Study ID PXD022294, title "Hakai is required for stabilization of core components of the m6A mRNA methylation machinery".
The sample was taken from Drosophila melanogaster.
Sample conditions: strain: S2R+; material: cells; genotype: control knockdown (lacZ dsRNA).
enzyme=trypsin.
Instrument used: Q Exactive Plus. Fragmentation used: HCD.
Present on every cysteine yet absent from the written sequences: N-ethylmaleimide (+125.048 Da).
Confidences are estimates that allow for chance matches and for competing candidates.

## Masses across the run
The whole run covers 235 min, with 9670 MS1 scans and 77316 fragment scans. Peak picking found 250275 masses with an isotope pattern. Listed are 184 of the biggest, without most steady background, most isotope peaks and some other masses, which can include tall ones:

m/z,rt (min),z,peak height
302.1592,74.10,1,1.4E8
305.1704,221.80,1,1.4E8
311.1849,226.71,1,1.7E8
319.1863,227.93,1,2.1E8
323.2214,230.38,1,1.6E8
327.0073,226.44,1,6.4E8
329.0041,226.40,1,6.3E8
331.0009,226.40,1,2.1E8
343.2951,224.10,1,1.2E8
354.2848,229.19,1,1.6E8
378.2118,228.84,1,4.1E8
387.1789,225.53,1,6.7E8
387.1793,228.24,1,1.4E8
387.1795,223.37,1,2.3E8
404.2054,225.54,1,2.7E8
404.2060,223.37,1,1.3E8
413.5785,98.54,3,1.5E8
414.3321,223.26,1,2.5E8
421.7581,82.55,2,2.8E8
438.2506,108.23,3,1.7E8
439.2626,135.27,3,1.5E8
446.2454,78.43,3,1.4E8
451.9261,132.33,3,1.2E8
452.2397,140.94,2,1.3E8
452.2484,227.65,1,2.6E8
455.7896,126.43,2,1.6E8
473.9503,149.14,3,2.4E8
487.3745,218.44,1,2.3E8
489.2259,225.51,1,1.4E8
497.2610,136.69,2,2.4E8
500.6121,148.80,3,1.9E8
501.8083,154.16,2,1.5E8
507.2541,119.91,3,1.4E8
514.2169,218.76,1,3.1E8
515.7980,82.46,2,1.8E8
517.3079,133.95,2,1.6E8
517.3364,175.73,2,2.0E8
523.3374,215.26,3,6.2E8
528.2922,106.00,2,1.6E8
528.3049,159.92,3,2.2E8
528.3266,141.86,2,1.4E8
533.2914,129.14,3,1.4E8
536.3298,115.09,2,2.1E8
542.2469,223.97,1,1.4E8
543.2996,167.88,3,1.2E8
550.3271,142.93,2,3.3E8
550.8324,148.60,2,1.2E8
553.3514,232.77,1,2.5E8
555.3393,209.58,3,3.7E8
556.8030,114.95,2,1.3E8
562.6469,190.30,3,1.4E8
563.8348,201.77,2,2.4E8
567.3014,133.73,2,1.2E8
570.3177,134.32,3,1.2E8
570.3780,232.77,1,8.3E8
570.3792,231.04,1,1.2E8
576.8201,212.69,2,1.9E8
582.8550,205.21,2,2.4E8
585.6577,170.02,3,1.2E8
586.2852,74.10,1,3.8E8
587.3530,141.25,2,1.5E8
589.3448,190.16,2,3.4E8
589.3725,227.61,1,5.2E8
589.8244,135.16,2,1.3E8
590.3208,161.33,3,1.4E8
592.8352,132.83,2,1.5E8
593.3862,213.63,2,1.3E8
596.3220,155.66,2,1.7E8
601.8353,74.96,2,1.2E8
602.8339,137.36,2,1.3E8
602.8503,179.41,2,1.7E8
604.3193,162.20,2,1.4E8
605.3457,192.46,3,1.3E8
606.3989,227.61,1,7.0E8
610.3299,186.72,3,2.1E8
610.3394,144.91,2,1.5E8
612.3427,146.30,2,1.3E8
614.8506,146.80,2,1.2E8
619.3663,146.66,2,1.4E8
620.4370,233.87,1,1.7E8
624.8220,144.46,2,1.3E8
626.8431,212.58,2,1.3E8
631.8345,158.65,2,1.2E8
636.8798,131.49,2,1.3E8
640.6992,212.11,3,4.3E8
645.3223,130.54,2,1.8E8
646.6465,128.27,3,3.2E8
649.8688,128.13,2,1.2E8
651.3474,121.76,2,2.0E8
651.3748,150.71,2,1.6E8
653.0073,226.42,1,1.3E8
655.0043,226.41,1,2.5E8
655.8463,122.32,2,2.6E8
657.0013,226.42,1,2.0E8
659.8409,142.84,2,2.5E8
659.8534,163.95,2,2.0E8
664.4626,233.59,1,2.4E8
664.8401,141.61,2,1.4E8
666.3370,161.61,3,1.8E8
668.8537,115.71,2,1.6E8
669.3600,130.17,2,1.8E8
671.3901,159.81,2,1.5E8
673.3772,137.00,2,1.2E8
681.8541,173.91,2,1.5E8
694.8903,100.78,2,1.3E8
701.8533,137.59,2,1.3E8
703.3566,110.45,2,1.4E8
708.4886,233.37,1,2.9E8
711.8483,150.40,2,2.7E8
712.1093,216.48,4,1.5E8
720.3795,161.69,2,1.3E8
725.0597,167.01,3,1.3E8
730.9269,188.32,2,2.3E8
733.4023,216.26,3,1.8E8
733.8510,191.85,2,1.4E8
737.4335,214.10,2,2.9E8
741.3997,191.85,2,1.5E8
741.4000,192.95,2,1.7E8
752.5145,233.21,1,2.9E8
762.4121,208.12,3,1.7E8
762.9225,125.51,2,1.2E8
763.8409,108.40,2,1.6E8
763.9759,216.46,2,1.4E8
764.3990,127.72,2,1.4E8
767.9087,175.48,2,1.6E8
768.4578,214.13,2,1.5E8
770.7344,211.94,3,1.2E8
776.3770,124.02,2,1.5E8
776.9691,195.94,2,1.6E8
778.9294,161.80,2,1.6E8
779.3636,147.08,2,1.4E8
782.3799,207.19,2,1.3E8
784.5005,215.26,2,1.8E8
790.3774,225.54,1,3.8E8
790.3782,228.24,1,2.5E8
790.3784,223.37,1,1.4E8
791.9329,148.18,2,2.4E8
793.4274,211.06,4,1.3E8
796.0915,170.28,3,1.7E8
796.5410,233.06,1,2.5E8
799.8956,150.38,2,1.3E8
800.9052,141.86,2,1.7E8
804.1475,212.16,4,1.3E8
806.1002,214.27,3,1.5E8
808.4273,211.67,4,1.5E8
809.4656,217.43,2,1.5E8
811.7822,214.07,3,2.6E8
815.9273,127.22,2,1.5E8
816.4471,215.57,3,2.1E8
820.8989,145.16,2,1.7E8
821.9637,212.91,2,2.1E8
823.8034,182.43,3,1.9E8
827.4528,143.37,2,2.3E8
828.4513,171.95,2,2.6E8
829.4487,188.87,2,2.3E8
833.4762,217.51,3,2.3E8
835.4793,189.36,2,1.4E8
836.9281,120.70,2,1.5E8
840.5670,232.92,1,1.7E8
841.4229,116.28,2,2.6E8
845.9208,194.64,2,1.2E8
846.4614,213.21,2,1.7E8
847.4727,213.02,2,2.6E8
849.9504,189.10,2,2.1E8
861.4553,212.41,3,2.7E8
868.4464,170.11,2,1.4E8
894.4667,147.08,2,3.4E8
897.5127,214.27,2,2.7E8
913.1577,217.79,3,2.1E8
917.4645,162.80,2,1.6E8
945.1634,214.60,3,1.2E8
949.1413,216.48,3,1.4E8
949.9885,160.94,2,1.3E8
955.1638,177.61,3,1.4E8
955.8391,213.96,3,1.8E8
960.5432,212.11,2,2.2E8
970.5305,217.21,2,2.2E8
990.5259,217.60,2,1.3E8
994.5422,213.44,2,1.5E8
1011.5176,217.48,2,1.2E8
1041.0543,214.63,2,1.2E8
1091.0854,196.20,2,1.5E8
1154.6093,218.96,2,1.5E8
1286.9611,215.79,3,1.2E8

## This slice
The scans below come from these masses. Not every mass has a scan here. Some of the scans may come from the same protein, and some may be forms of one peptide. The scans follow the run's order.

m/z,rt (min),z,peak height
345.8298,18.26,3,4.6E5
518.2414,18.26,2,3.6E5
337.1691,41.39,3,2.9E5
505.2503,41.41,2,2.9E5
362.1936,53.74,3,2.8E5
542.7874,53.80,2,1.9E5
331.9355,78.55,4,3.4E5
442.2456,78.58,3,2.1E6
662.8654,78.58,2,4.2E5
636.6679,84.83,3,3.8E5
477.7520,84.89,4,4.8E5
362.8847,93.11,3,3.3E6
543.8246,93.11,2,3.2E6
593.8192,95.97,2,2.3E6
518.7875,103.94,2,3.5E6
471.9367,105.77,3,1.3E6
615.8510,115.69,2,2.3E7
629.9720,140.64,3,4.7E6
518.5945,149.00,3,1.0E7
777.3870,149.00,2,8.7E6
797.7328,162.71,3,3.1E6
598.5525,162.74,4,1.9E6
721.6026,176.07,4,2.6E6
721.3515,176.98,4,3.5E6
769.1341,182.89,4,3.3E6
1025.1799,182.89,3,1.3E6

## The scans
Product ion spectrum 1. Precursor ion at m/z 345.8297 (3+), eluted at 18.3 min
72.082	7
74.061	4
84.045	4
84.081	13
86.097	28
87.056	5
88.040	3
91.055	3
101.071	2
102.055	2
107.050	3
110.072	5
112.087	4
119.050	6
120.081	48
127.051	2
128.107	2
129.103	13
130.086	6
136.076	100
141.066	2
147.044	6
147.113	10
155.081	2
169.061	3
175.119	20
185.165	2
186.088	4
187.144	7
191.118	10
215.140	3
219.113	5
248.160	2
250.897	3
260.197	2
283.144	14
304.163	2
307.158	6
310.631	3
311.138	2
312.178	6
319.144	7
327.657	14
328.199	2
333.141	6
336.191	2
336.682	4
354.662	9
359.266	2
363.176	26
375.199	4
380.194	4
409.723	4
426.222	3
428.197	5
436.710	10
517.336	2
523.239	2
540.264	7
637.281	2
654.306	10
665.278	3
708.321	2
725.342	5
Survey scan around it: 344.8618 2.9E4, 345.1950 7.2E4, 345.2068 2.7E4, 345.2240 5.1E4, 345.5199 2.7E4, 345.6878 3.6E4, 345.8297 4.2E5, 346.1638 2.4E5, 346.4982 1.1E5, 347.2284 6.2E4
Proposed peptide: YFANNNHR [99%]
From: Presequence protease, mitochondrial (CG3107, Q9V9E3)
What each peak is: {"y1": 175.119, "y2": 312.178, "y3": 426.222, "y4": 540.264, "y5": 654.306, "y5^2": 327.657, "y6": 725.342, "y6^2": 363.176, "y7^2": 436.710, "b2": 311.138, "y4-NH3": 523.239, "y5-NH3": 637.281, "y5-NH3^2": 319.144, "y6-NH3": 708.321, "y6-NH3^2": 354.662, "y7-NH3^2": 428.197, "a2": 283.144, "int. AN": 186.088, "int. FA-CO": 191.118, "int. FA": 219.113, "immonium N": 87.056, "immonium H": 110.072, "immonium R-NH3": 112.087, "immonium F": 120.081, "immonium Y": 136.076}

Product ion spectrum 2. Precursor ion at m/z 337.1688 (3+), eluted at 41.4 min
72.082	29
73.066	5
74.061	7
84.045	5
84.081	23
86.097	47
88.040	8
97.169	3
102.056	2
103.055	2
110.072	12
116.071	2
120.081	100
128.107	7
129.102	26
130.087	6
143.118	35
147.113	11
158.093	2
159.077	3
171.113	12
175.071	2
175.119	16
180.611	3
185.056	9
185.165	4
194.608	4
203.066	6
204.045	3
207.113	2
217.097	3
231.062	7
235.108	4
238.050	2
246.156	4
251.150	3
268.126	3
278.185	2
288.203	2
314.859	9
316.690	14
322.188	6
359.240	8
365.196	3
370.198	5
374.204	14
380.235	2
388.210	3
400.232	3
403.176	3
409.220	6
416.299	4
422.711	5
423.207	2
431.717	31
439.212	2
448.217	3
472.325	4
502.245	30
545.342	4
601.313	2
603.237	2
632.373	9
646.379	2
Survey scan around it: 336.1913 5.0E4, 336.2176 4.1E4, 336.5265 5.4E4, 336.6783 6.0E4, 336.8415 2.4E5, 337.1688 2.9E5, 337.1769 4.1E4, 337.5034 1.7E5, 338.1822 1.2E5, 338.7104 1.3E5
Proposed peptide: FDDSERLK [99%]
From: Presequence protease, mitochondrial (CG3107, Q9V9E3)
What each peak is: {"y1": 147.113, "y1^2": 74.061, "y3": 416.299, "y4": 545.342, "y5": 632.373, "y5^2": 316.690, "y6^2": 374.204, "y7^2": 431.717, "y1-H2O": 129.102, "y1-NH3": 130.087, "y6-H2O^2": 365.196, "y7-H2O^2": 422.711, "y7-NH3^2": 423.207, "a2": 235.108, "int. DS-CO": 175.071, "int. DS-H2O": 185.056, "int. DS": 203.066, "int. DD": 231.062, "immonium E-H2O": 84.045, "immonium K-NH3": 84.081, "immonium L/I": 86.097, "immonium D": 88.040, "immonium E": 102.056, "immonium F": 120.081}

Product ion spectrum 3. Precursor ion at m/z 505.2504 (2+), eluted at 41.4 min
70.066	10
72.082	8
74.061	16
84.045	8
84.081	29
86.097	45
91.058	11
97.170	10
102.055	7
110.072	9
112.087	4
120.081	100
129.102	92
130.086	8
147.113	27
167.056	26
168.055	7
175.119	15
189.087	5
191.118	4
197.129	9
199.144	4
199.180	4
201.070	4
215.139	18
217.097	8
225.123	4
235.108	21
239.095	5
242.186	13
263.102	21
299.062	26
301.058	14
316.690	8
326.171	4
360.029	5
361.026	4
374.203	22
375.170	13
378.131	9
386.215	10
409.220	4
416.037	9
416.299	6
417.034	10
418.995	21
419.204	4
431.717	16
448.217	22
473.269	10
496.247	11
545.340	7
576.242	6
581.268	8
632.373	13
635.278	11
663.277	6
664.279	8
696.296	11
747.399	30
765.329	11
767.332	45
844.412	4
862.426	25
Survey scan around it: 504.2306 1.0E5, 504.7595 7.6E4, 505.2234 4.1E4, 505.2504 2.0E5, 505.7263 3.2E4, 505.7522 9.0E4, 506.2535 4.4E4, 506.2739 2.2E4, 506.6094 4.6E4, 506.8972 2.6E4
Same neutral mass as scan 2, in a different charge state and at about the same time. The peaks in common include scan 2's y1, y3, y4, y5, y5^2, y6^2 and y7^2.
Proposed peptide: FDDSERLK [99%]
From: Presequence protease, mitochondrial (CG3107, Q9V9E3)
What each peak is: {"y1": 147.113, "y3": 416.299, "y4": 545.340, "y5": 632.373, "y5^2": 316.690, "y6": 747.399, "y6^2": 374.203, "y7": 862.426, "y7^2": 431.717, "b2": 263.102, "b3": 378.131, "y1-H2O": 129.102, "y1-NH3": 130.086, "y7-H2O": 844.412, "a2": 235.108, "precursor-H2O^2": 496.247, "immonium E-H2O": 84.045, "immonium K-NH3": 84.081, "immonium L/I": 86.097, "immonium E": 102.055, "immonium R-NH3": 112.087, "immonium F": 120.081}
Probable second peptide in the scan: LKADGDSFR (2+, m/z 504.76): y1 175.119, b2 242.186, y3 409.220, y5 581.268, y6 696.296, y7 767.332

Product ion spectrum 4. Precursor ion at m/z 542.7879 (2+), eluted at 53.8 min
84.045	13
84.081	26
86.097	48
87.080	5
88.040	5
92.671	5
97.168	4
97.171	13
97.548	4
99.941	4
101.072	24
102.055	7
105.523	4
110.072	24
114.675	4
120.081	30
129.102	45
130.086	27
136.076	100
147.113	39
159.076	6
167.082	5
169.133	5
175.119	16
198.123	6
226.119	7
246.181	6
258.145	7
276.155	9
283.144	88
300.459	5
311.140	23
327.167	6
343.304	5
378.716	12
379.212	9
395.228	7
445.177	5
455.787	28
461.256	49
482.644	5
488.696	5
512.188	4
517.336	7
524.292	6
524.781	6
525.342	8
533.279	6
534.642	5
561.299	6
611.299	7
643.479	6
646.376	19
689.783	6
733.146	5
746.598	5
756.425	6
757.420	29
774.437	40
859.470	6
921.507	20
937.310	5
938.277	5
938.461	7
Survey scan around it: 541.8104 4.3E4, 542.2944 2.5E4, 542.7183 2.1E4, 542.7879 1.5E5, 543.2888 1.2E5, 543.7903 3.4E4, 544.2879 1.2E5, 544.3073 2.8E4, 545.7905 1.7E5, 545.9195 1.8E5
Proposed peptide: YFQEKIEK [99%]
From: Presequence protease, mitochondrial (CG3107, Q9V9E3)
What each peak is: {"y1": 147.113, "y2": 276.155, "y4": 517.336, "y5": 646.376, "y6": 774.437, "y7": 921.507, "y7^2": 461.256, "b2": 311.140, "b7": 938.461, "y1-H2O": 129.102, "y1-NH3": 130.086, "y2-H2O": 258.145, "y6-H2O": 756.425, "y6-H2O^2": 378.716, "y6-NH3^2": 379.212, "a2": 283.144, "immonium E-H2O": 84.045, "immonium K-NH3": 84.081, "immonium L/I": 86.097, "immonium Q": 101.072, "immonium E": 102.055, "immonium F": 120.081, "immonium Y": 136.076}

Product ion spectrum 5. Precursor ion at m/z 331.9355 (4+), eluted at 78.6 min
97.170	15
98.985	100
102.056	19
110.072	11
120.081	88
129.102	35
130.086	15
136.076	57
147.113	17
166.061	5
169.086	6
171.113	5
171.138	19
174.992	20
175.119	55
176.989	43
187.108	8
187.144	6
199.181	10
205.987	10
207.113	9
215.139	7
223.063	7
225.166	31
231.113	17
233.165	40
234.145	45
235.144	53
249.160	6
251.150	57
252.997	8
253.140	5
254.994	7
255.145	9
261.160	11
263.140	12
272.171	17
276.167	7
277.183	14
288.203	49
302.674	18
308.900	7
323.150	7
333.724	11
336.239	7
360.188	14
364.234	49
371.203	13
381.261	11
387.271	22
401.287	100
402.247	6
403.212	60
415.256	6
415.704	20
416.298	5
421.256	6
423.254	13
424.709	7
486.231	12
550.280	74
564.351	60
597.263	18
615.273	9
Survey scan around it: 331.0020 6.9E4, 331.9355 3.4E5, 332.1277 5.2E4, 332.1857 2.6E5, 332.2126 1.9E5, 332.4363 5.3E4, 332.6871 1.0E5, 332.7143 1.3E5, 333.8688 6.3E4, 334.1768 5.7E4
Proposed peptide: LHLIEDVRDSK [99%]
From: Presequence protease, mitochondrial (CG3107, Q9V9E3)
What each peak is: {"y1": 147.113, "y2": 234.145, "y4^2": 253.140, "y5^2": 302.674, "y6^2": 360.188, "y7^2": 424.709, "b2": 251.150, "b3": 364.234, "y1-H2O": 129.102, "y1-NH3": 130.086, "y7-H2O^2": 415.704, "a3": 336.239, "immonium E": 102.056, "immonium H": 110.072}

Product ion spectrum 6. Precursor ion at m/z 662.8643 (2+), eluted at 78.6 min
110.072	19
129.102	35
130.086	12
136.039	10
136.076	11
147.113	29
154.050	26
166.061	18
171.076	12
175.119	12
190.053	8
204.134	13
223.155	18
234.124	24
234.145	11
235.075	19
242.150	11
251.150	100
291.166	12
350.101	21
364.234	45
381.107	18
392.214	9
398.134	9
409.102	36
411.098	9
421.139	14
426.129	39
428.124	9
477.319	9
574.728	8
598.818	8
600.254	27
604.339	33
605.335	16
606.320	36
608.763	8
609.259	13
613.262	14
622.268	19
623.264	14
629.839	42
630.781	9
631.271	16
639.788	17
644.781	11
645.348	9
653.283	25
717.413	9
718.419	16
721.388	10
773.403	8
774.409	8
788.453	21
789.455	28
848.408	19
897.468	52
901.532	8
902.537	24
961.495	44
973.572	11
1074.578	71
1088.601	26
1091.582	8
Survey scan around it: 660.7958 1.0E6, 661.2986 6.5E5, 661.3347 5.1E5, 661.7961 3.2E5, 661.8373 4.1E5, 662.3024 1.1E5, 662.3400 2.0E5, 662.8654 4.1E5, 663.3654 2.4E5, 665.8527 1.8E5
Same neutral mass as scan 5, at another charge and at about the same time. Shared peaks include that scan's b2, b3, y1 and y2.
Proposed peptide: LHLIEDVRDSK [99%]
From: Presequence protease, mitochondrial (CG3107, Q9V9E3)
What each peak is: {"y1": 147.113, "y2": 234.145, "y5": 604.339, "y7": 848.408, "y8": 961.495, "y9": 1074.578, "y10^2": 606.320, "b2": 251.150, "b3": 364.234, "b4": 477.319, "b6": 721.388, "b9": 1091.582, "y1-H2O": 129.102, "y1-NH3": 130.086, "a2": 223.155, "immonium H": 110.072}
Probable second peptide in the scan: SM[+15.9949]DALALAEKEK (2+, m/z 661.34): b2 235.075, b3 350.101, b4 421.139, y6 717.413, y7 788.453, y8 901.532

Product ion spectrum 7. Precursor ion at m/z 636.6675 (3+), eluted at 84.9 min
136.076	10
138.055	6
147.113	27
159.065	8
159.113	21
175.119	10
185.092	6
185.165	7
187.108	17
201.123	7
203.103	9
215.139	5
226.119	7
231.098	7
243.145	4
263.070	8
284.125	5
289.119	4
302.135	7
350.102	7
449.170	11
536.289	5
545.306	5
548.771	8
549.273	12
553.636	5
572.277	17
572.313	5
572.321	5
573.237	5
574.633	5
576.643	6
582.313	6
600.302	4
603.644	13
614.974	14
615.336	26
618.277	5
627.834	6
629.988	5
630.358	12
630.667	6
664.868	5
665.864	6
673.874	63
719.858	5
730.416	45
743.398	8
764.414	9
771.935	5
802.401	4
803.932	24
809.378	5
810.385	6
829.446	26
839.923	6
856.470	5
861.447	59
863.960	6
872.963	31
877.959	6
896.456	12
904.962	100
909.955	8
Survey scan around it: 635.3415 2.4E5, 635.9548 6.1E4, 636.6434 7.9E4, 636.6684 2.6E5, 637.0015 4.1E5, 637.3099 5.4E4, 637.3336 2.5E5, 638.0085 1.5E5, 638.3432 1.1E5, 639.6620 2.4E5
Proposed peptide: VSDM[+15.9949]ISGLRESISQNKK [99%]
From: Presequence protease, mitochondrial (CG3107, Q9V9E3)
What each peak is: {"y1": 147.113, "y9^2": 545.306, "y11^2": 630.358, "y12^2": 673.874, "y13^2": 730.416, "y14^2": 803.932, "y14^3": 536.289, "y15^2": 861.447, "y15^3": 574.633, "y16^2": 904.962, "y16^3": 603.644, "b2": 187.108, "b3": 302.135, "b4": 449.170, "y12-H2O^2": 664.868, "y14-CH4SO^2": 771.935, "y15-CH4SO^2": 829.446, "y16-CH4SO^2": 872.963, "y16-NH3^2": 896.456, "b3-H2O": 284.125, "a2": 159.113, "precursor-CH4SO^3": 615.336, "precursor-H2O^3": 630.667, "int. IS": 201.123, "int. NK": 243.145, "int. DM[+15.9949]": 263.070, "int. SDM[+15.9949]": 350.102}

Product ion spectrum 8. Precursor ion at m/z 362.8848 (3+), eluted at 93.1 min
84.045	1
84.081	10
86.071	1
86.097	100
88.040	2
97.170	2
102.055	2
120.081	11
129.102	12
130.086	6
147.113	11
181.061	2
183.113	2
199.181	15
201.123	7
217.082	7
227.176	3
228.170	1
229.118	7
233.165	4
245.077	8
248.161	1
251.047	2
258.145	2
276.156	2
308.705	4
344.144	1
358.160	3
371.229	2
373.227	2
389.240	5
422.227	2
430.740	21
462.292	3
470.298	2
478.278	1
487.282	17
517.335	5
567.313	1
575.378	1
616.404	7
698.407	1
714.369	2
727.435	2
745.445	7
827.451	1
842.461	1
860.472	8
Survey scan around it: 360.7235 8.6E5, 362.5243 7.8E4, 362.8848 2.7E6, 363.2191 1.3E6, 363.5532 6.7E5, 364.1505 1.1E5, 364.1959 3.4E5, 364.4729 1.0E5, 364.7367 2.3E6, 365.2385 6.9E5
Proposed peptide: LLDEVKIEK [99%]
From: Presequence protease, mitochondrial (CG3107, Q9V9E3)
What each peak is: {"y1": 147.113, "y2": 276.156, "y3": 389.240, "y4": 517.335, "y5": 616.404, "y5^2": 308.705, "y6": 745.445, "y6^2": 373.227, "y7": 860.472, "y7^2": 430.740, "y8^2": 487.282, "b2": 227.176, "b6": 698.407, "y1-H2O": 129.102, "y1-NH3": 130.086, "y2-H2O": 258.145, "y3-H2O": 371.229, "y6-H2O": 727.435, "y7-H2O": 842.461, "y7-NH3^2": 422.227, "y8-H2O^2": 478.278, "a2": 199.181, "int. LD-CO": 201.123, "int. DE-CO": 217.082, "int. VK": 228.170, "int. LD": 229.118, "int. DE": 245.077, "int. DEV": 344.144, "int. LDE": 358.160, "int. EVKI": 470.298, "immonium E-H2O": 84.045, "immonium K-NH3": 84.081, "immonium L/I": 86.097, "immonium D": 88.040, "immonium E": 102.055}

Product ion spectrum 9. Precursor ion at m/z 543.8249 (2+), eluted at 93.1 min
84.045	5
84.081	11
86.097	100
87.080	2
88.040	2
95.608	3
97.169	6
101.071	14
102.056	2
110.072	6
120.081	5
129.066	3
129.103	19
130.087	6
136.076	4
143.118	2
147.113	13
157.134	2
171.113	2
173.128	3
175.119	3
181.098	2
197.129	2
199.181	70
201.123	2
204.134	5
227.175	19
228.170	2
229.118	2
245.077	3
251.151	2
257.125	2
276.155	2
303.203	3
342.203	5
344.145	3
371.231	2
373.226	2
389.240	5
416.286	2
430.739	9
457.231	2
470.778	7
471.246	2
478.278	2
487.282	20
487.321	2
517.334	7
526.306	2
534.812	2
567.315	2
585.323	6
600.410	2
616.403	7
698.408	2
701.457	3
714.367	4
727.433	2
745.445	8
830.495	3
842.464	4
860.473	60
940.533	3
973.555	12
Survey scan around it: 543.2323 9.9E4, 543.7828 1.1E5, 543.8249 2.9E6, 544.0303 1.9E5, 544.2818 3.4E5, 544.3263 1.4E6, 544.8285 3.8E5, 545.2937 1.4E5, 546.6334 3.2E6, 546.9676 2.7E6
The same neutral mass as scan 8, at another charge and at about the same time. Shared peaks include that scan's y3, y4, y5, y6, y6^2, y7, y7^2 and y8^2.
Proposed peptide: LLDEVKIEK [99%]
From: Presequence protease, mitochondrial (CG3107, Q9V9E3)
What each peak is: {"y1": 147.113, "y2": 276.155, "y3": 389.240, "y4": 517.334, "y5": 616.403, "y6": 745.445, "y6^2": 373.226, "y7": 860.473, "y7^2": 430.739, "y8": 973.555, "y8^2": 487.282, "b2": 227.175, "b3": 342.203, "b4": 471.246, "b6": 698.408, "b8": 940.533, "y1-H2O": 129.103, "y1-NH3": 130.087, "y3-H2O": 371.231, "y6-H2O": 727.433, "y7-H2O": 842.464, "y8-H2O^2": 478.278, "a2": 199.181, "int. LD-CO": 201.123, "int. VK": 228.170, "int. LD": 229.118, "int. DE": 245.077, "int. DEV": 344.145, "int. LDEV": 457.231, "immonium E-H2O": 84.045, "immonium K-NH3": 84.081, "immonium L/I": 86.097, "immonium D": 88.040, "immonium E": 102.056}

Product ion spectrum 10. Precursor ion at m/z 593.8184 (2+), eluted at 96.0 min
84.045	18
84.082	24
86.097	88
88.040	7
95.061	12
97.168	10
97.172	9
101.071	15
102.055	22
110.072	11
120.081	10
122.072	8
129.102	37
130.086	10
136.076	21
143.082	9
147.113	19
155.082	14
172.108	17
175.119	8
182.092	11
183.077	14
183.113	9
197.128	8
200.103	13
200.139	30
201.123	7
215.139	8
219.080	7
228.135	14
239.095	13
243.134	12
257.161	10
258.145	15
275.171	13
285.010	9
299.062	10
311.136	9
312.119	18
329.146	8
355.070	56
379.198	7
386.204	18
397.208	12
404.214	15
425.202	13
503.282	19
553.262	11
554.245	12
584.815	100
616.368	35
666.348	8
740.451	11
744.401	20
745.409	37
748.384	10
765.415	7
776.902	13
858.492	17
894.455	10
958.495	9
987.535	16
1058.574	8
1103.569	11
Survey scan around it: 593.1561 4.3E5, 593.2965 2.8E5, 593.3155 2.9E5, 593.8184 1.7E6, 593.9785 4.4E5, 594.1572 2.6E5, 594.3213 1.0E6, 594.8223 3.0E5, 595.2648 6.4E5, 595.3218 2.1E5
Proposed peptide: QAELELVEQK [99%]
From: Presequence protease, mitochondrial (CG3107, Q9V9E3)
What each peak is: {"y1": 147.113, "y2": 275.171, "y3": 404.214, "y4": 503.282, "y5": 616.368, "y6": 745.409, "y7": 858.492, "y8": 987.535, "y9": 1058.574, "b2": 200.103, "b3": 329.146, "y1-H2O": 129.102, "y1-NH3": 130.086, "y2-H2O": 257.161, "y2-NH3": 258.145, "y3-H2O": 386.204, "b2-H2O": 182.092, "b2-NH3": 183.077, "b3-H2O": 311.136, "b3-NH3": 312.119, "b4-NH3": 425.202, "b5-H2O": 553.262, "b5-NH3": 554.245, "b6-H2O": 666.348, "b7-H2O": 765.415, "b8-H2O": 894.455, "a1": 101.071, "a2": 172.108, "precursor-H2O^2": 584.815, "int. EL-CO": 215.139, "int. EL": 243.134, "immonium E-H2O": 84.045, "immonium K-NH3": 84.082, "immonium L/I": 86.097, "immonium E": 102.055}

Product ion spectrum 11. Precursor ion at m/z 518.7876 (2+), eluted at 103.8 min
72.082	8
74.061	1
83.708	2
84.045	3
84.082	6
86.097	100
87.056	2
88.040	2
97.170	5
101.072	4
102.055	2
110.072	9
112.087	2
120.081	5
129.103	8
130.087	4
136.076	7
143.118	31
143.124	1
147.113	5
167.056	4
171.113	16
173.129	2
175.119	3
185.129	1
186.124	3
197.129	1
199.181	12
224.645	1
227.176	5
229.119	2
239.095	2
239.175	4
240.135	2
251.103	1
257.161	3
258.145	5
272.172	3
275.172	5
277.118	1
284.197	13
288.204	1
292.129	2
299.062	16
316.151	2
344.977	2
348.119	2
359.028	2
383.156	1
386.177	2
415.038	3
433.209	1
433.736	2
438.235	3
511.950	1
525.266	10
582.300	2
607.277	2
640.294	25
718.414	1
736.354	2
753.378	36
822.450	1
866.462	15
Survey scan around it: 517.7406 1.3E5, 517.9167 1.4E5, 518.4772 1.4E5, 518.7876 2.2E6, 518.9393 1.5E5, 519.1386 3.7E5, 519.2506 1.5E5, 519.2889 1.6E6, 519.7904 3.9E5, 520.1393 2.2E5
Proposed peptide: GLILDSYQK [99%]
From: Presequence protease, mitochondrial (CG3107, Q9V9E3)
What each peak is: {"y1": 147.113, "y2": 275.172, "y3": 438.235, "y4": 525.266, "y5": 640.294, "y6": 753.378, "y7": 866.462, "y7^2": 433.736, "b2": 171.113, "b3": 284.197, "y1-H2O": 129.103, "y1-NH3": 130.087, "y2-H2O": 257.161, "y2-NH3": 258.145, "y6-NH3": 736.354, "a2": 143.118, "int. LI-CO": 199.181, "int. LI": 227.176, "int. LD": 229.119, "int. SY": 251.103, "int. YQ": 292.129, "int. LDS": 316.151, "immonium Q-NH3": 84.045, "immonium K-NH3": 84.082, "immonium L/I": 86.097, "immonium D": 88.040, "immonium Q": 101.072, "immonium Y": 136.076}

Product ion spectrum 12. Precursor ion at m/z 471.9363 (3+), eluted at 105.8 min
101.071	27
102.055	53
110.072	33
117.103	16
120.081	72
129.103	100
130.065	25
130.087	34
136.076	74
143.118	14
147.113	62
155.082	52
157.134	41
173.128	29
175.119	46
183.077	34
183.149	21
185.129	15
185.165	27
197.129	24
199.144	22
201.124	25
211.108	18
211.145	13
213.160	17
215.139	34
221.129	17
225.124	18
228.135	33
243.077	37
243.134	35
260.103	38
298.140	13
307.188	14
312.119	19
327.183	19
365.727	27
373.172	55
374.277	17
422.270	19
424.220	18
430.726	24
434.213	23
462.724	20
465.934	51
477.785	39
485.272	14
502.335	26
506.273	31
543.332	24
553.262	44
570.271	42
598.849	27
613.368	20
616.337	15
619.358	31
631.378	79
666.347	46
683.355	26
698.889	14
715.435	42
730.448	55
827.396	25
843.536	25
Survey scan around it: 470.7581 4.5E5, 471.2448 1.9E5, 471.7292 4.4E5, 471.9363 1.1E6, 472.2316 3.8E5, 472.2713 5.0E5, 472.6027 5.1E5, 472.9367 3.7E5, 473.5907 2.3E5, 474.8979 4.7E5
Relative to scan 10, this peptide measures about 227.16 Da heavier. The peaks in common include that scan's y1. Shifted by that mass: that scan's y2 to 502.335 (y4 here), y3 to 631.378 (y5 here), y4 to 730.448 (y6 here), y5 to 843.536 (y7 here).
Proposed peptide: QAELELVEQKVK [99%]
From: Presequence protease, mitochondrial (CG3107, Q9V9E3)
What each peak is: {"y1": 147.113, "y3": 374.277, "y4": 502.335, "y5": 631.378, "y6": 730.448, "y6^2": 365.727, "y7": 843.536, "y7^2": 422.270, "y9^2": 543.332, "y1-H2O": 129.103, "y1-NH3": 130.087, "y5-H2O": 613.368, "y5-H2O^2": 307.188, "y8-H2O^2": 477.785, "y10-H2O^2": 598.849, "b2-NH3": 183.077, "b3-NH3": 312.119, "b4-H2O": 424.220, "b5-H2O": 553.262, "b6-H2O": 666.347, "a1": 101.071, "precursor-H2O^3": 465.934, "int. VEQK": 485.272, "immonium E": 102.055}

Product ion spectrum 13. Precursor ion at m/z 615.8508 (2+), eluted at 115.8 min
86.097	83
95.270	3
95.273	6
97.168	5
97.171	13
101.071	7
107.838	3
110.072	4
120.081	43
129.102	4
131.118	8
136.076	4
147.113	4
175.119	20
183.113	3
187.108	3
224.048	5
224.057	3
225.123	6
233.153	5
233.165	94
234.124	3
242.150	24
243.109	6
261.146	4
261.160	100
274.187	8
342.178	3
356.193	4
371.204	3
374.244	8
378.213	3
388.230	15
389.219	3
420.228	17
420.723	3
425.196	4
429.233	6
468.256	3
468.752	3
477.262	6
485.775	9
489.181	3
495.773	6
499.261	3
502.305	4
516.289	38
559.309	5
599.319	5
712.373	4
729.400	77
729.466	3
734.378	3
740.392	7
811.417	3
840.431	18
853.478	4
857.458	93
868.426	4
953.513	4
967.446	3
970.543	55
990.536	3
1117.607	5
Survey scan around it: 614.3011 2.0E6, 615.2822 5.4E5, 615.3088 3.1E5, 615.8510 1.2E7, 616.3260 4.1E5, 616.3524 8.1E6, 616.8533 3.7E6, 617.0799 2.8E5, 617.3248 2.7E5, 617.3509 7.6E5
Proposed peptide: LFIQNVQNVR [99%]
From: Presequence protease, mitochondrial (CG3107, Q9V9E3)
What each peak is: {"y1": 175.119, "y2": 274.187, "y3": 388.230, "y4": 516.289, "y6": 729.400, "y7": 857.458, "y7^2": 429.233, "y8": 970.543, "y8^2": 485.775, "y9": 1117.607, "y9^2": 559.309, "b2": 261.160, "b3": 374.244, "b4": 502.305, "y3-NH3": 371.204, "y4-NH3": 499.261, "y6-NH3": 712.373, "y7-NH3": 840.431, "y7-NH3^2": 420.723, "y8-NH3": 953.513, "y8-NH3^2": 477.262, "b5-NH3": 599.319, "a2": 233.165, "int. IQ": 242.150, "int. QN": 243.109, "int. QNV": 342.178, "int. IQN": 356.193, "int. FIQ": 389.219, "immonium L/I": 86.097, "immonium Q": 101.071, "immonium F": 120.081}

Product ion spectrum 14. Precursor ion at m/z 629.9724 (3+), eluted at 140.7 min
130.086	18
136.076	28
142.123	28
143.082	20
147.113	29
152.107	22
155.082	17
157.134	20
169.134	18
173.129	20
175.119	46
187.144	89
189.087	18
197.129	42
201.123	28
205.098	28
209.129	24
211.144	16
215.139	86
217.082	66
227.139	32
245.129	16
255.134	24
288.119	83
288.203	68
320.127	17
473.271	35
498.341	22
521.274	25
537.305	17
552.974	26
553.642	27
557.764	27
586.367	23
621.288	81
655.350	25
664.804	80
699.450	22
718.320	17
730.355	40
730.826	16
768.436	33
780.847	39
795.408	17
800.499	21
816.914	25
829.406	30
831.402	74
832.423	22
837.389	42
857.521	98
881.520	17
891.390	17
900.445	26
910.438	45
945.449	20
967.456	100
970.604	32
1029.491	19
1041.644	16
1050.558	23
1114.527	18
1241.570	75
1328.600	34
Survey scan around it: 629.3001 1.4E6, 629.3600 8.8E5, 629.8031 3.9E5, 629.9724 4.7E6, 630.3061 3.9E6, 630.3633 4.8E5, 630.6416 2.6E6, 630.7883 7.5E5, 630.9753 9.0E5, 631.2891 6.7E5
Proposed peptide: LTLTMSPDEAYEDKFK [99%]
From: Presequence protease, mitochondrial (CG3107, Q9V9E3)
What each peak is: {"y1": 147.113, "y4": 537.305, "y6": 829.406, "y7": 900.445, "y8": 1029.491, "y10": 1241.570, "y10^2": 621.288, "y11": 1328.600, "y11^2": 664.804, "y13^2": 780.847, "y14^2": 837.389, "b2": 215.139, "y1-NH3": 130.086, "b2-H2O": 197.129, "a2": 187.144, "int. TMS": 320.127, "immonium Y": 136.076}

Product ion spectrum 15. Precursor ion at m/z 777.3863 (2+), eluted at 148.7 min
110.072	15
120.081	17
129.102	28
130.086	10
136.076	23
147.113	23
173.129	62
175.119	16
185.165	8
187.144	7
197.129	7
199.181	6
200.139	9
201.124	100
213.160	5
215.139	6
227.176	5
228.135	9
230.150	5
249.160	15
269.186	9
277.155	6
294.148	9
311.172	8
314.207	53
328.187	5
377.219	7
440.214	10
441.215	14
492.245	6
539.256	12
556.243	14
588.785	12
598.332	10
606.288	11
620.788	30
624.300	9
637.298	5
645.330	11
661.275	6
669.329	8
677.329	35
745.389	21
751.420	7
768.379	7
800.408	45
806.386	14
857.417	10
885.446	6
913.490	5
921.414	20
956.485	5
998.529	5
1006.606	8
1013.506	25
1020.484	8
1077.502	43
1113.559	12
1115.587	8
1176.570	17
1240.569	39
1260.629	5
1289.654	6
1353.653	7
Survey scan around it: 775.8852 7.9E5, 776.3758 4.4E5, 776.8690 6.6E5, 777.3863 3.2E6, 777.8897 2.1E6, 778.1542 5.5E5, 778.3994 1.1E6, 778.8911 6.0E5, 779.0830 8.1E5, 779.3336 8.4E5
Proposed peptide: SLLYGVDHIDFM[+15.9949]K [99%]
From: Presequence protease, mitochondrial (CG3107, Q9V9E3)
What each peak is: {"y1": 147.113, "y2": 294.148, "y3": 441.215, "y4": 556.243, "y5": 669.329, "y6": 806.386, "y7": 921.414, "y8": 1020.484, "y9": 1077.502, "y9^2": 539.256, "y10": 1240.569, "y10^2": 620.788, "y11": 1353.653, "y11^2": 677.329, "b2": 201.124, "b3": 314.207, "b8": 885.446, "b9": 998.529, "b10": 1113.559, "b11": 1260.629, "y1-H2O": 129.102, "y1-NH3": 130.086, "y2-CH4SO": 230.150, "y3-CH4SO": 377.219, "y4-CH4SO": 492.245, "y7-CH4SO": 857.417, "y8-CH4SO": 956.485, "y9-CH4SO": 1013.506, "y10-CH4SO": 1176.570, "y10-CH4SO^2": 588.785, "y11-CH4SO": 1289.654, "y11-CH4SO^2": 645.330, "a2": 173.129, "precursor-CH4SO^2": 745.389, "precursor-H2O^2": 768.379, "int. LL-CO": 199.181, "int. LL": 227.176, "int. LY-CO": 249.160, "int. LY": 277.155, "immonium H": 110.072, "immonium F": 120.081, "immonium Y": 136.076}

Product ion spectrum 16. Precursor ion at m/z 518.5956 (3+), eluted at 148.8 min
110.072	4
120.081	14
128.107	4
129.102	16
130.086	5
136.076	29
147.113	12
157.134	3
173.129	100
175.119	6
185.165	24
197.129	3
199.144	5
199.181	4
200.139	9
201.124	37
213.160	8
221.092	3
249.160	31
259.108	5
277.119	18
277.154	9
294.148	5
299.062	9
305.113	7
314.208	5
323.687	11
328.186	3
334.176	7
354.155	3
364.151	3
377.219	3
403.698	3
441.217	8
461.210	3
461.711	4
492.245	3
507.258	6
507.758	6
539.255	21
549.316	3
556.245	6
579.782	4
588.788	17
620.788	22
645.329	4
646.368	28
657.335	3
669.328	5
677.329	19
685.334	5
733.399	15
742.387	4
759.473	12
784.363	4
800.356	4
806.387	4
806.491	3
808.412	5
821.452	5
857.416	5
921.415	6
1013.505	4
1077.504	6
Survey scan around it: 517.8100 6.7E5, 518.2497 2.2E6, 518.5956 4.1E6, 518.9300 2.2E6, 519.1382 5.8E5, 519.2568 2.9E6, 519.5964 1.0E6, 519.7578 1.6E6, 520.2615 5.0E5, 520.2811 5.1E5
Same neutral mass as scan 15, at another charge and at about the same time. The peaks in common include scan 15's y4, y5, y6, y7, y9, y9^2, y10^2 and y11^2.
Proposed peptide: SLLYGVDHIDFM[+15.9949]K [99%]
From: Presequence protease, mitochondrial (CG3107, Q9V9E3)
What each peak is: {"y1": 147.113, "y2": 294.148, "y3": 441.217, "y4": 556.245, "y5": 669.328, "y6": 806.387, "y6^2": 403.698, "y7": 921.415, "y7^2": 461.210, "y9": 1077.504, "y9^2": 539.255, "y10^2": 620.788, "y11^2": 677.329, "b2": 201.124, "b3": 314.208, "y1-H2O": 129.102, "y1-NH3": 130.086, "y2-NH3": 277.119, "y3-CH4SO": 377.219, "y4-CH4SO": 492.245, "y6-CH4SO": 742.387, "y7-CH4SO": 857.416, "y9-CH4SO": 1013.505, "y9-CH4SO^2": 507.258, "y10-CH4SO^2": 588.788, "y11-CH4SO^2": 645.329, "a2": 173.129, "int. YG": 221.092, "int. LY-CO": 249.160, "int. LY": 277.154, "int. LYG": 334.176, "immonium H": 110.072, "immonium F": 120.081, "immonium Y": 136.076, "y7^2 isotope": 461.711, "y9-CH4SO^2 isotope": 507.758}

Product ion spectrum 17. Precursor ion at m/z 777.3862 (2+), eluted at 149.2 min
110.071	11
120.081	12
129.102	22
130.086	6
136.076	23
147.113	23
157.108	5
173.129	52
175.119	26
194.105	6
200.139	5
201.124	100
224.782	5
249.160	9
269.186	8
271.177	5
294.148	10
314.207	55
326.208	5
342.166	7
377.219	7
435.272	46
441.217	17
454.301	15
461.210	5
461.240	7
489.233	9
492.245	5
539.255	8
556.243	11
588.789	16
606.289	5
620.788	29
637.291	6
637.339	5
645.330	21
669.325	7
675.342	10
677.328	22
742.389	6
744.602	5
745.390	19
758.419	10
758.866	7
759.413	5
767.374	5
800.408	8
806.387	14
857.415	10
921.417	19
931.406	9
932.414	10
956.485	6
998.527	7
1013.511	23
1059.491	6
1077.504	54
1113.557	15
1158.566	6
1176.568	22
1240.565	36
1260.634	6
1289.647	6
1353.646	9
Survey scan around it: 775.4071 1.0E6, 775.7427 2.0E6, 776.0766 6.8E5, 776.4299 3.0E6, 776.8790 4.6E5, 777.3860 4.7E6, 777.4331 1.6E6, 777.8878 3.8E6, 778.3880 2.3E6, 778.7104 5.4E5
Same precursor as scan 15 and at about the same time. The peaks in common include that scan's y6, y7, y9, y9^2, y10, y10^2, y11 and y11^2.
Proposed peptide: SLLYGVDHIDFM[+15.9949]K [99%]
From: Presequence protease, mitochondrial (CG3107, Q9V9E3)
What each peak is: {"y1": 147.113, "y2": 294.148, "y3": 441.217, "y4": 556.243, "y5": 669.325, "y6": 806.387, "y7": 921.417, "y7^2": 461.210, "y9": 1077.504, "y9^2": 539.255, "y10": 1240.565, "y10^2": 620.788, "y11": 1353.646, "y11^2": 677.328, "b2": 201.124, "b3": 314.207, "b9": 998.527, "b10": 1113.557, "b11": 1260.634, "y1-H2O": 129.102, "y1-NH3": 130.086, "y3-CH4SO": 377.219, "y4-CH4SO": 492.245, "y6-CH4SO": 742.389, "y7-CH4SO": 857.415, "y8-CH4SO": 956.485, "y9-CH4SO": 1013.511, "y9-H2O": 1059.491, "y10-CH4SO": 1176.568, "y10-CH4SO^2": 588.789, "y11-CH4SO": 1289.647, "y11-CH4SO^2": 645.330, "a2": 173.129, "precursor-CH4SO^2": 745.390, "immonium H": 110.071, "immonium F": 120.081, "immonium Y": 136.076}

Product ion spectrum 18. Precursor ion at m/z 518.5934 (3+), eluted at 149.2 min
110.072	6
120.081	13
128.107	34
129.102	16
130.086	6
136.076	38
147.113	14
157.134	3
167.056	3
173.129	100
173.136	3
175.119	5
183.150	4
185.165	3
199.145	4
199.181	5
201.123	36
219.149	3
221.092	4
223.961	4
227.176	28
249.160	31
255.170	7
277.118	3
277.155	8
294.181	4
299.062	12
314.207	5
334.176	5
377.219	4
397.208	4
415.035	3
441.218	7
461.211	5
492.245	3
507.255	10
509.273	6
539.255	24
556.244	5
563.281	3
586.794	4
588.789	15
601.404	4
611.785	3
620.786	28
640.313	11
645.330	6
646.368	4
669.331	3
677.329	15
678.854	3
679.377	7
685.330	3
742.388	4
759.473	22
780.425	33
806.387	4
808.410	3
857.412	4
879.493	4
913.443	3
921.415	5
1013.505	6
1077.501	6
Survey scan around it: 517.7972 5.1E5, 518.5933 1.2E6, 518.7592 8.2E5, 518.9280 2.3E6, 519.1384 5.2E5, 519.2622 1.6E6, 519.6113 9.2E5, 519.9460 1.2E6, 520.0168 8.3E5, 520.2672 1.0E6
The same neutral mass as scan 15, in a different charge state and at about the same time. Shared peaks include that scan's y4, y5, y6, y7, y9, y9^2, y10^2 and y11^2.
Proposed peptide: SLLYGVDHIDFM[+15.9949]K [99%]
From: Presequence protease, mitochondrial (CG3107, Q9V9E3)
What each peak is: {"y1": 147.113, "y3": 441.218, "y4": 556.244, "y5": 669.331, "y6": 806.387, "y7": 921.415, "y7^2": 461.211, "y9": 1077.501, "y9^2": 539.255, "y10^2": 620.786, "y11^2": 677.329, "b2": 201.123, "b3": 314.207, "y1-H2O": 129.102, "y1-NH3": 130.086, "y3-CH4SO": 377.219, "y4-CH4SO": 492.245, "y6-CH4SO": 742.388, "y7-CH4SO": 857.412, "y9-CH4SO": 1013.505, "y9-CH4SO^2": 507.255, "y10-CH4SO^2": 588.789, "y10-H2O^2": 611.785, "y11-CH4SO^2": 645.330, "a2": 173.129, "int. LL-CO": 199.181, "int. YG": 221.092, "int. LL": 227.176, "int. LY-CO": 249.160, "int. LY": 277.155, "int. LYG": 334.176, "immonium H": 110.072, "immonium F": 120.081, "immonium Y": 136.076}

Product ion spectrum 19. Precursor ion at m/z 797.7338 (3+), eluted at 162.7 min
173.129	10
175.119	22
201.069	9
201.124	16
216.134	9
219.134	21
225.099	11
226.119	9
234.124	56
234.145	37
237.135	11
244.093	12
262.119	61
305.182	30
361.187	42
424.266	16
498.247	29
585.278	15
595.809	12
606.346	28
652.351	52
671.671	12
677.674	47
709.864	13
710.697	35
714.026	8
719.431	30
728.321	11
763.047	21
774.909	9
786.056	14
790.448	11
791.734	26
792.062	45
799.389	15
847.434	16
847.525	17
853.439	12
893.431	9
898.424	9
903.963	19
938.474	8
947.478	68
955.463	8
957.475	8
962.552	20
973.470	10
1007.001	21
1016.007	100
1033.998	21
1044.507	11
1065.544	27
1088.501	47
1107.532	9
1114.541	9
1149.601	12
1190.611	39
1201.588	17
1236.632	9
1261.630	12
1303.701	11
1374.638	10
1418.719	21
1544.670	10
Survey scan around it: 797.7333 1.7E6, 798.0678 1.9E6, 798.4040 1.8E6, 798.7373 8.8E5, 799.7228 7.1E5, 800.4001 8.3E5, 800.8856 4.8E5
Proposed peptide: NFVHSTSTVDICDKLSTIASK [99%]
From: Presequence protease, mitochondrial (CG3107, Q9V9E3)
What each peak is: {"y2": 234.145, "y3": 305.182, "y6": 606.346, "y7": 719.431, "y8": 847.525, "y8^2": 424.266, "y9": 962.552, "y10": 1190.611, "y10^2": 595.809, "y11": 1303.701, "y11^2": 652.351, "y12": 1418.719, "y12^2": 709.864, "y15^2": 853.439, "y16^2": 903.963, "y17^2": 947.478, "y18^2": 1016.007, "y18^3": 677.674, "y19^2": 1065.544, "y19^3": 710.697, "b2": 262.119, "b3": 361.187, "b4": 498.247, "b5": 585.278, "b9": 973.470, "b10": 1088.501, "b11": 1201.588, "b13": 1544.670, "b15^2": 893.431, "y2-H2O": 216.134, "y4-NH3^2": 201.124, "y17-H2O^2": 938.474, "y18-H2O^2": 1007.001, "b9-H2O": 955.463, "b20-NH3^2": 1114.541, "a2": 234.124, "precursor-H2O^3": 791.734, "precursor-NH3^3": 792.062, "int. HS": 225.099, "int. VH": 237.135}

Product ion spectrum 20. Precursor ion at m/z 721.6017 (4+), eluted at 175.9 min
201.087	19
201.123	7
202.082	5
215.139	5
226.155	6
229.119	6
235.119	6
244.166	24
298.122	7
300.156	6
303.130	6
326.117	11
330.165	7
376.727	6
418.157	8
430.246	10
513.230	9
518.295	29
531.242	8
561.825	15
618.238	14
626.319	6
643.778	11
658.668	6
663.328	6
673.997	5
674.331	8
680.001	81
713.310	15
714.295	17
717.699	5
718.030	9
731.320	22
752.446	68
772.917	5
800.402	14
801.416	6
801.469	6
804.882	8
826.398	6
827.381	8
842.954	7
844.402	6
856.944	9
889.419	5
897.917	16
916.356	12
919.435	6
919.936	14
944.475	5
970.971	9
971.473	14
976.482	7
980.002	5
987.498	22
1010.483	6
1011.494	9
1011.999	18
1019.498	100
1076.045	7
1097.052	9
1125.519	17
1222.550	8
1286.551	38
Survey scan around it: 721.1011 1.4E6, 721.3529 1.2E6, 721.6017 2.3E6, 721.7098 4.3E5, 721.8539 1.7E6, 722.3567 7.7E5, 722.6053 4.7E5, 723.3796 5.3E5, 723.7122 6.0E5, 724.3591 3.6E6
Proposed peptide: AESNTDLLPCLTM[+15.9949]NDVRDPPKWPK as its M+2 isotope [90%]
From: Presequence protease, mitochondrial (CG3107, Q9V9E3)
What each peak is: {"y2": 244.166, "y3": 430.246, "y6": 752.446, "y6^2": 376.727, "y9^2": 561.825, "y13^2": 800.402, "y14^2": 856.944, "y15^2": 970.971, "y16^2": 1019.498, "y16^3": 680.001, "y17^2": 1076.045, "y17^3": 717.699, "b2": 201.087, "b6": 618.238, "b7": 731.320, "b8": 844.402, "y2-H2O": 226.155, "y16-CH4SO^2": 987.498, "b7-H2O": 713.310, "b7-NH3": 714.295, "b8-H2O": 826.398, "b8-NH3": 827.381, "int. DL-CO": 201.123, "int. SN": 202.082, "int. LT": 215.139, "int. DL": 229.119, "int. PC-CO": 298.122, "int. SNT": 303.130, "int. PC": 326.117, "int. TDL": 330.165, "int. SNTD": 418.157, "y17^3 isotope": 718.030, "y15^2 isotope": 971.473}

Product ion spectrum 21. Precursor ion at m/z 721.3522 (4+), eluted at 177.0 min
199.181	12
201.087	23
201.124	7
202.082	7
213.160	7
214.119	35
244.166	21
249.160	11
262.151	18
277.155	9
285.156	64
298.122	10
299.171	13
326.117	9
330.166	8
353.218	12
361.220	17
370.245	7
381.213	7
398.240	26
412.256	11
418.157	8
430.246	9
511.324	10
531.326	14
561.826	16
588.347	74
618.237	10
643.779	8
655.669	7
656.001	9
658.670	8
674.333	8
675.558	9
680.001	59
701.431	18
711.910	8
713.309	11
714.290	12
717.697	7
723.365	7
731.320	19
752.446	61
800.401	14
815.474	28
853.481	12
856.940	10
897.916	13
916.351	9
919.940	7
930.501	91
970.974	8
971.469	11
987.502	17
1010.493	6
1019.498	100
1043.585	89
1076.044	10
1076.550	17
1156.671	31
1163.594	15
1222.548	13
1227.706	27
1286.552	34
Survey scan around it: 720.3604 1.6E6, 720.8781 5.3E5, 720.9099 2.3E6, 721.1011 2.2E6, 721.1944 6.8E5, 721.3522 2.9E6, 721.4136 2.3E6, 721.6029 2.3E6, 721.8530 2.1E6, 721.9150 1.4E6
Proposed peptide: AESNTDLLPCLTM[+15.9949]NDVRDPPKWPK as its M+1 isotope [90%]
From: Presequence protease, mitochondrial (CG3107, Q9V9E3)
What each peak is: {"y2": 244.166, "y3": 430.246, "y6": 752.446, "y9^2": 561.826, "y13^2": 800.401, "y14^2": 856.940, "y15^2": 970.974, "y16^2": 1019.498, "y16^3": 680.001, "y17^2": 1076.044, "y17^3": 717.697, "b2": 201.087, "b6": 618.237, "b7": 731.320, "y16-CH4SO^2": 987.502, "y16-H2O^2": 1010.493, "b7-H2O": 713.309, "b7-NH3": 714.290, "int. TDL": 330.166, "int. SNTD": 418.157, "y15^2 isotope": 971.469, "y17^2 isotope": 1076.550}

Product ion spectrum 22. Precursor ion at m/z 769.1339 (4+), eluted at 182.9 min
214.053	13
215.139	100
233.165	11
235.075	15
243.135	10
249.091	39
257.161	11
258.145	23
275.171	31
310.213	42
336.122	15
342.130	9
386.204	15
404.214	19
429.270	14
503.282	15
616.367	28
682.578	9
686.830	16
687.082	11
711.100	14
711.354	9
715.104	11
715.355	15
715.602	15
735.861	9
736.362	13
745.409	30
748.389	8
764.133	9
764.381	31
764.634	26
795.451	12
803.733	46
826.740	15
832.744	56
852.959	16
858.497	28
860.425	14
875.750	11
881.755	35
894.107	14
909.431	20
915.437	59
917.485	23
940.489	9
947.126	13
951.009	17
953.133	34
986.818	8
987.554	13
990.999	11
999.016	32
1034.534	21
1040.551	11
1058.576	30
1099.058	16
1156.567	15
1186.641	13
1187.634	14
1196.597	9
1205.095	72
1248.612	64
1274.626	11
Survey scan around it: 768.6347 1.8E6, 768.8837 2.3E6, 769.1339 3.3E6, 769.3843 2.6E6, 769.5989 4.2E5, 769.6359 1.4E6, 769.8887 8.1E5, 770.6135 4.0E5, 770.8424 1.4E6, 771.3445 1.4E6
Proposed peptide: LTLTM[+15.9949]SPDEAYEDKFKQAELELVEQK as its M+2 isotope [99%]
From: Presequence protease, mitochondrial (CG3107, Q9V9E3)
What each peak is: {"y2": 275.171, "y3": 404.214, "y4": 503.282, "y5": 616.367, "y6": 745.409, "y7": 858.497, "y9": 1058.576, "y10": 1186.641, "y13^2": 795.451, "y14^2": 852.959, "y15^2": 917.485, "y16^2": 999.016, "y17^2": 1034.534, "y18^2": 1099.058, "y19^2": 1156.567, "y20^2": 1205.095, "y20^3": 803.733, "y21^2": 1248.612, "y21^3": 832.744, "y22^3": 881.755, "y23^3": 915.437, "y23^4": 686.830, "y24^3": 953.133, "y24^4": 715.104, "y25^3": 986.818, "b2": 215.139, "b4": 429.270, "y2-H2O": 257.161, "y2-NH3": 258.145, "y3-H2O": 386.204, "b3-H2O": 310.213, "precursor-H2O^4": 764.133, "precursor-NH3^4": 764.381, "int. M[+15.9949]S": 235.075, "int. EL": 243.135, "int. TM[+15.9949]": 249.091, "int. TM[+15.9949]S": 336.122, "int. PDE": 342.130, "y23^4 isotope": 687.082, "y24^4 isotope": 715.355, "y24^4 2nd isotope": 715.602, "precursor-NH3^4 isotope": 764.634}

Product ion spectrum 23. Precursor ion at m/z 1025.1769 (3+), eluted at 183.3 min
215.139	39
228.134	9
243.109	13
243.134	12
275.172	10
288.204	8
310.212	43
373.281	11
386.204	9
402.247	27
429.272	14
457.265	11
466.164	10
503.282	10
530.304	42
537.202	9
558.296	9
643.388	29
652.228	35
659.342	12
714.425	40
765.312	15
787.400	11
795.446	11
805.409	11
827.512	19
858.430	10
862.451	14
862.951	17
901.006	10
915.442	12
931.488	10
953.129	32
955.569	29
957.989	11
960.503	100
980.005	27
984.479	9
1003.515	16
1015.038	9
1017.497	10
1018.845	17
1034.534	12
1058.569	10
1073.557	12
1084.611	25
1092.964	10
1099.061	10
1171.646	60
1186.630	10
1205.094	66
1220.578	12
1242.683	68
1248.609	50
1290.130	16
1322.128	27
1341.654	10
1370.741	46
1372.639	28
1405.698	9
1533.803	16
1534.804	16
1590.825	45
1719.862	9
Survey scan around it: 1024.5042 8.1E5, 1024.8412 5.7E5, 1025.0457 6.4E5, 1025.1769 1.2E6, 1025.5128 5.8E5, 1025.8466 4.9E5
Proposed peptide: LTLTM[+15.9949]SPDEAYEDKFKQAELELVEQK as its M+2 isotope [90%]
From: Presequence protease, mitochondrial (CG3107, Q9V9E3)
What each peak is: {"y2": 275.172, "y4": 503.282, "y9": 1058.569, "y10": 1186.630, "y13^2": 795.446, "y17^2": 1034.534, "y18^2": 1099.061, "y20^2": 1205.094, "y21^2": 1248.609, "y22^2": 1322.128, "y23^3": 915.442, "y24^3": 953.129, "b2": 215.139, "b4": 429.272, "y3-H2O": 386.204, "y22-CH4SO^2": 1290.130, "b3-H2O": 310.212, "b5-H2O": 558.296}

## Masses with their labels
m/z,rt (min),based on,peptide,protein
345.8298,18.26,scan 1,YFANNNHR,CG3107
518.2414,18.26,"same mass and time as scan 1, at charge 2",YFANNNHR,CG3107
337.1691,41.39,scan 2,FDDSERLK,CG3107
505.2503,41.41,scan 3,FDDSERLK,CG3107
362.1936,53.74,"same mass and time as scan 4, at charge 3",YFQEKIEK,CG3107
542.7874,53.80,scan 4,YFQEKIEK,CG3107
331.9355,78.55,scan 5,LHLIEDVRDSK,CG3107
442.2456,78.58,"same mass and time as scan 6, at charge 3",LHLIEDVRDSK,CG3107
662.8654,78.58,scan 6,LHLIEDVRDSK,CG3107
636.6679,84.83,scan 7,VSDM[+15.9949]ISGLRESISQNKK,CG3107
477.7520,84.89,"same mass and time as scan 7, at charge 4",VSDM[+15.9949]ISGLRESISQNKK,CG3107
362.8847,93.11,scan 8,LLDEVKIEK,CG3107
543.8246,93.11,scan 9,LLDEVKIEK,CG3107
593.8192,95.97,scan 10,QAELELVEQK,CG3107
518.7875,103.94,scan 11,GLILDSYQK,CG3107
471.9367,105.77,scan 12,QAELELVEQKVK,CG3107
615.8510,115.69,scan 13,LFIQNVQNVR,CG3107
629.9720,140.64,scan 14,LTLTMSPDEAYEDKFK,CG3107
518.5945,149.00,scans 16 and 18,SLLYGVDHIDFM[+15.9949]K,CG3107
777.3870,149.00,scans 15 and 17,SLLYGVDHIDFM[+15.9949]K,CG3107
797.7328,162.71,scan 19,NFVHSTSTVDICDKLSTIASK,CG3107
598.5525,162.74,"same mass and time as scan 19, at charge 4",NFVHSTSTVDICDKLSTIASK,CG3107
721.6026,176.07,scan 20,AESNTDLLPCLTM[+15.9949]NDVRDPPKWPK as its M+2 isotope,CG3107
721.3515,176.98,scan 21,AESNTDLLPCLTM[+15.9949]NDVRDPPKWPK as its M+1 isotope,CG3107
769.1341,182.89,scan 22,LTLTM[+15.9949]SPDEAYEDKFKQAELELVEQK as its M+2 isotope,CG3107
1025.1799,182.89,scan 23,LTLTM[+15.9949]SPDEAYEDKFKQAELELVEQK as its M+2 isotope,CG3107

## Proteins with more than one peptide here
- Scans 1, 2, 3, 4, 5, 6, 7, 8, 9, 10, 11, 12, 13, 14, 15, 16, 17, 18, 19, 20, 21, 22 and 23: 15 peptides of Presequence protease, mitochondrial (CG3107, Q9V9E3). These scans cover residues 492-561, 566-608, 674-684, 717-724 and 762-795 of its 1034 residues.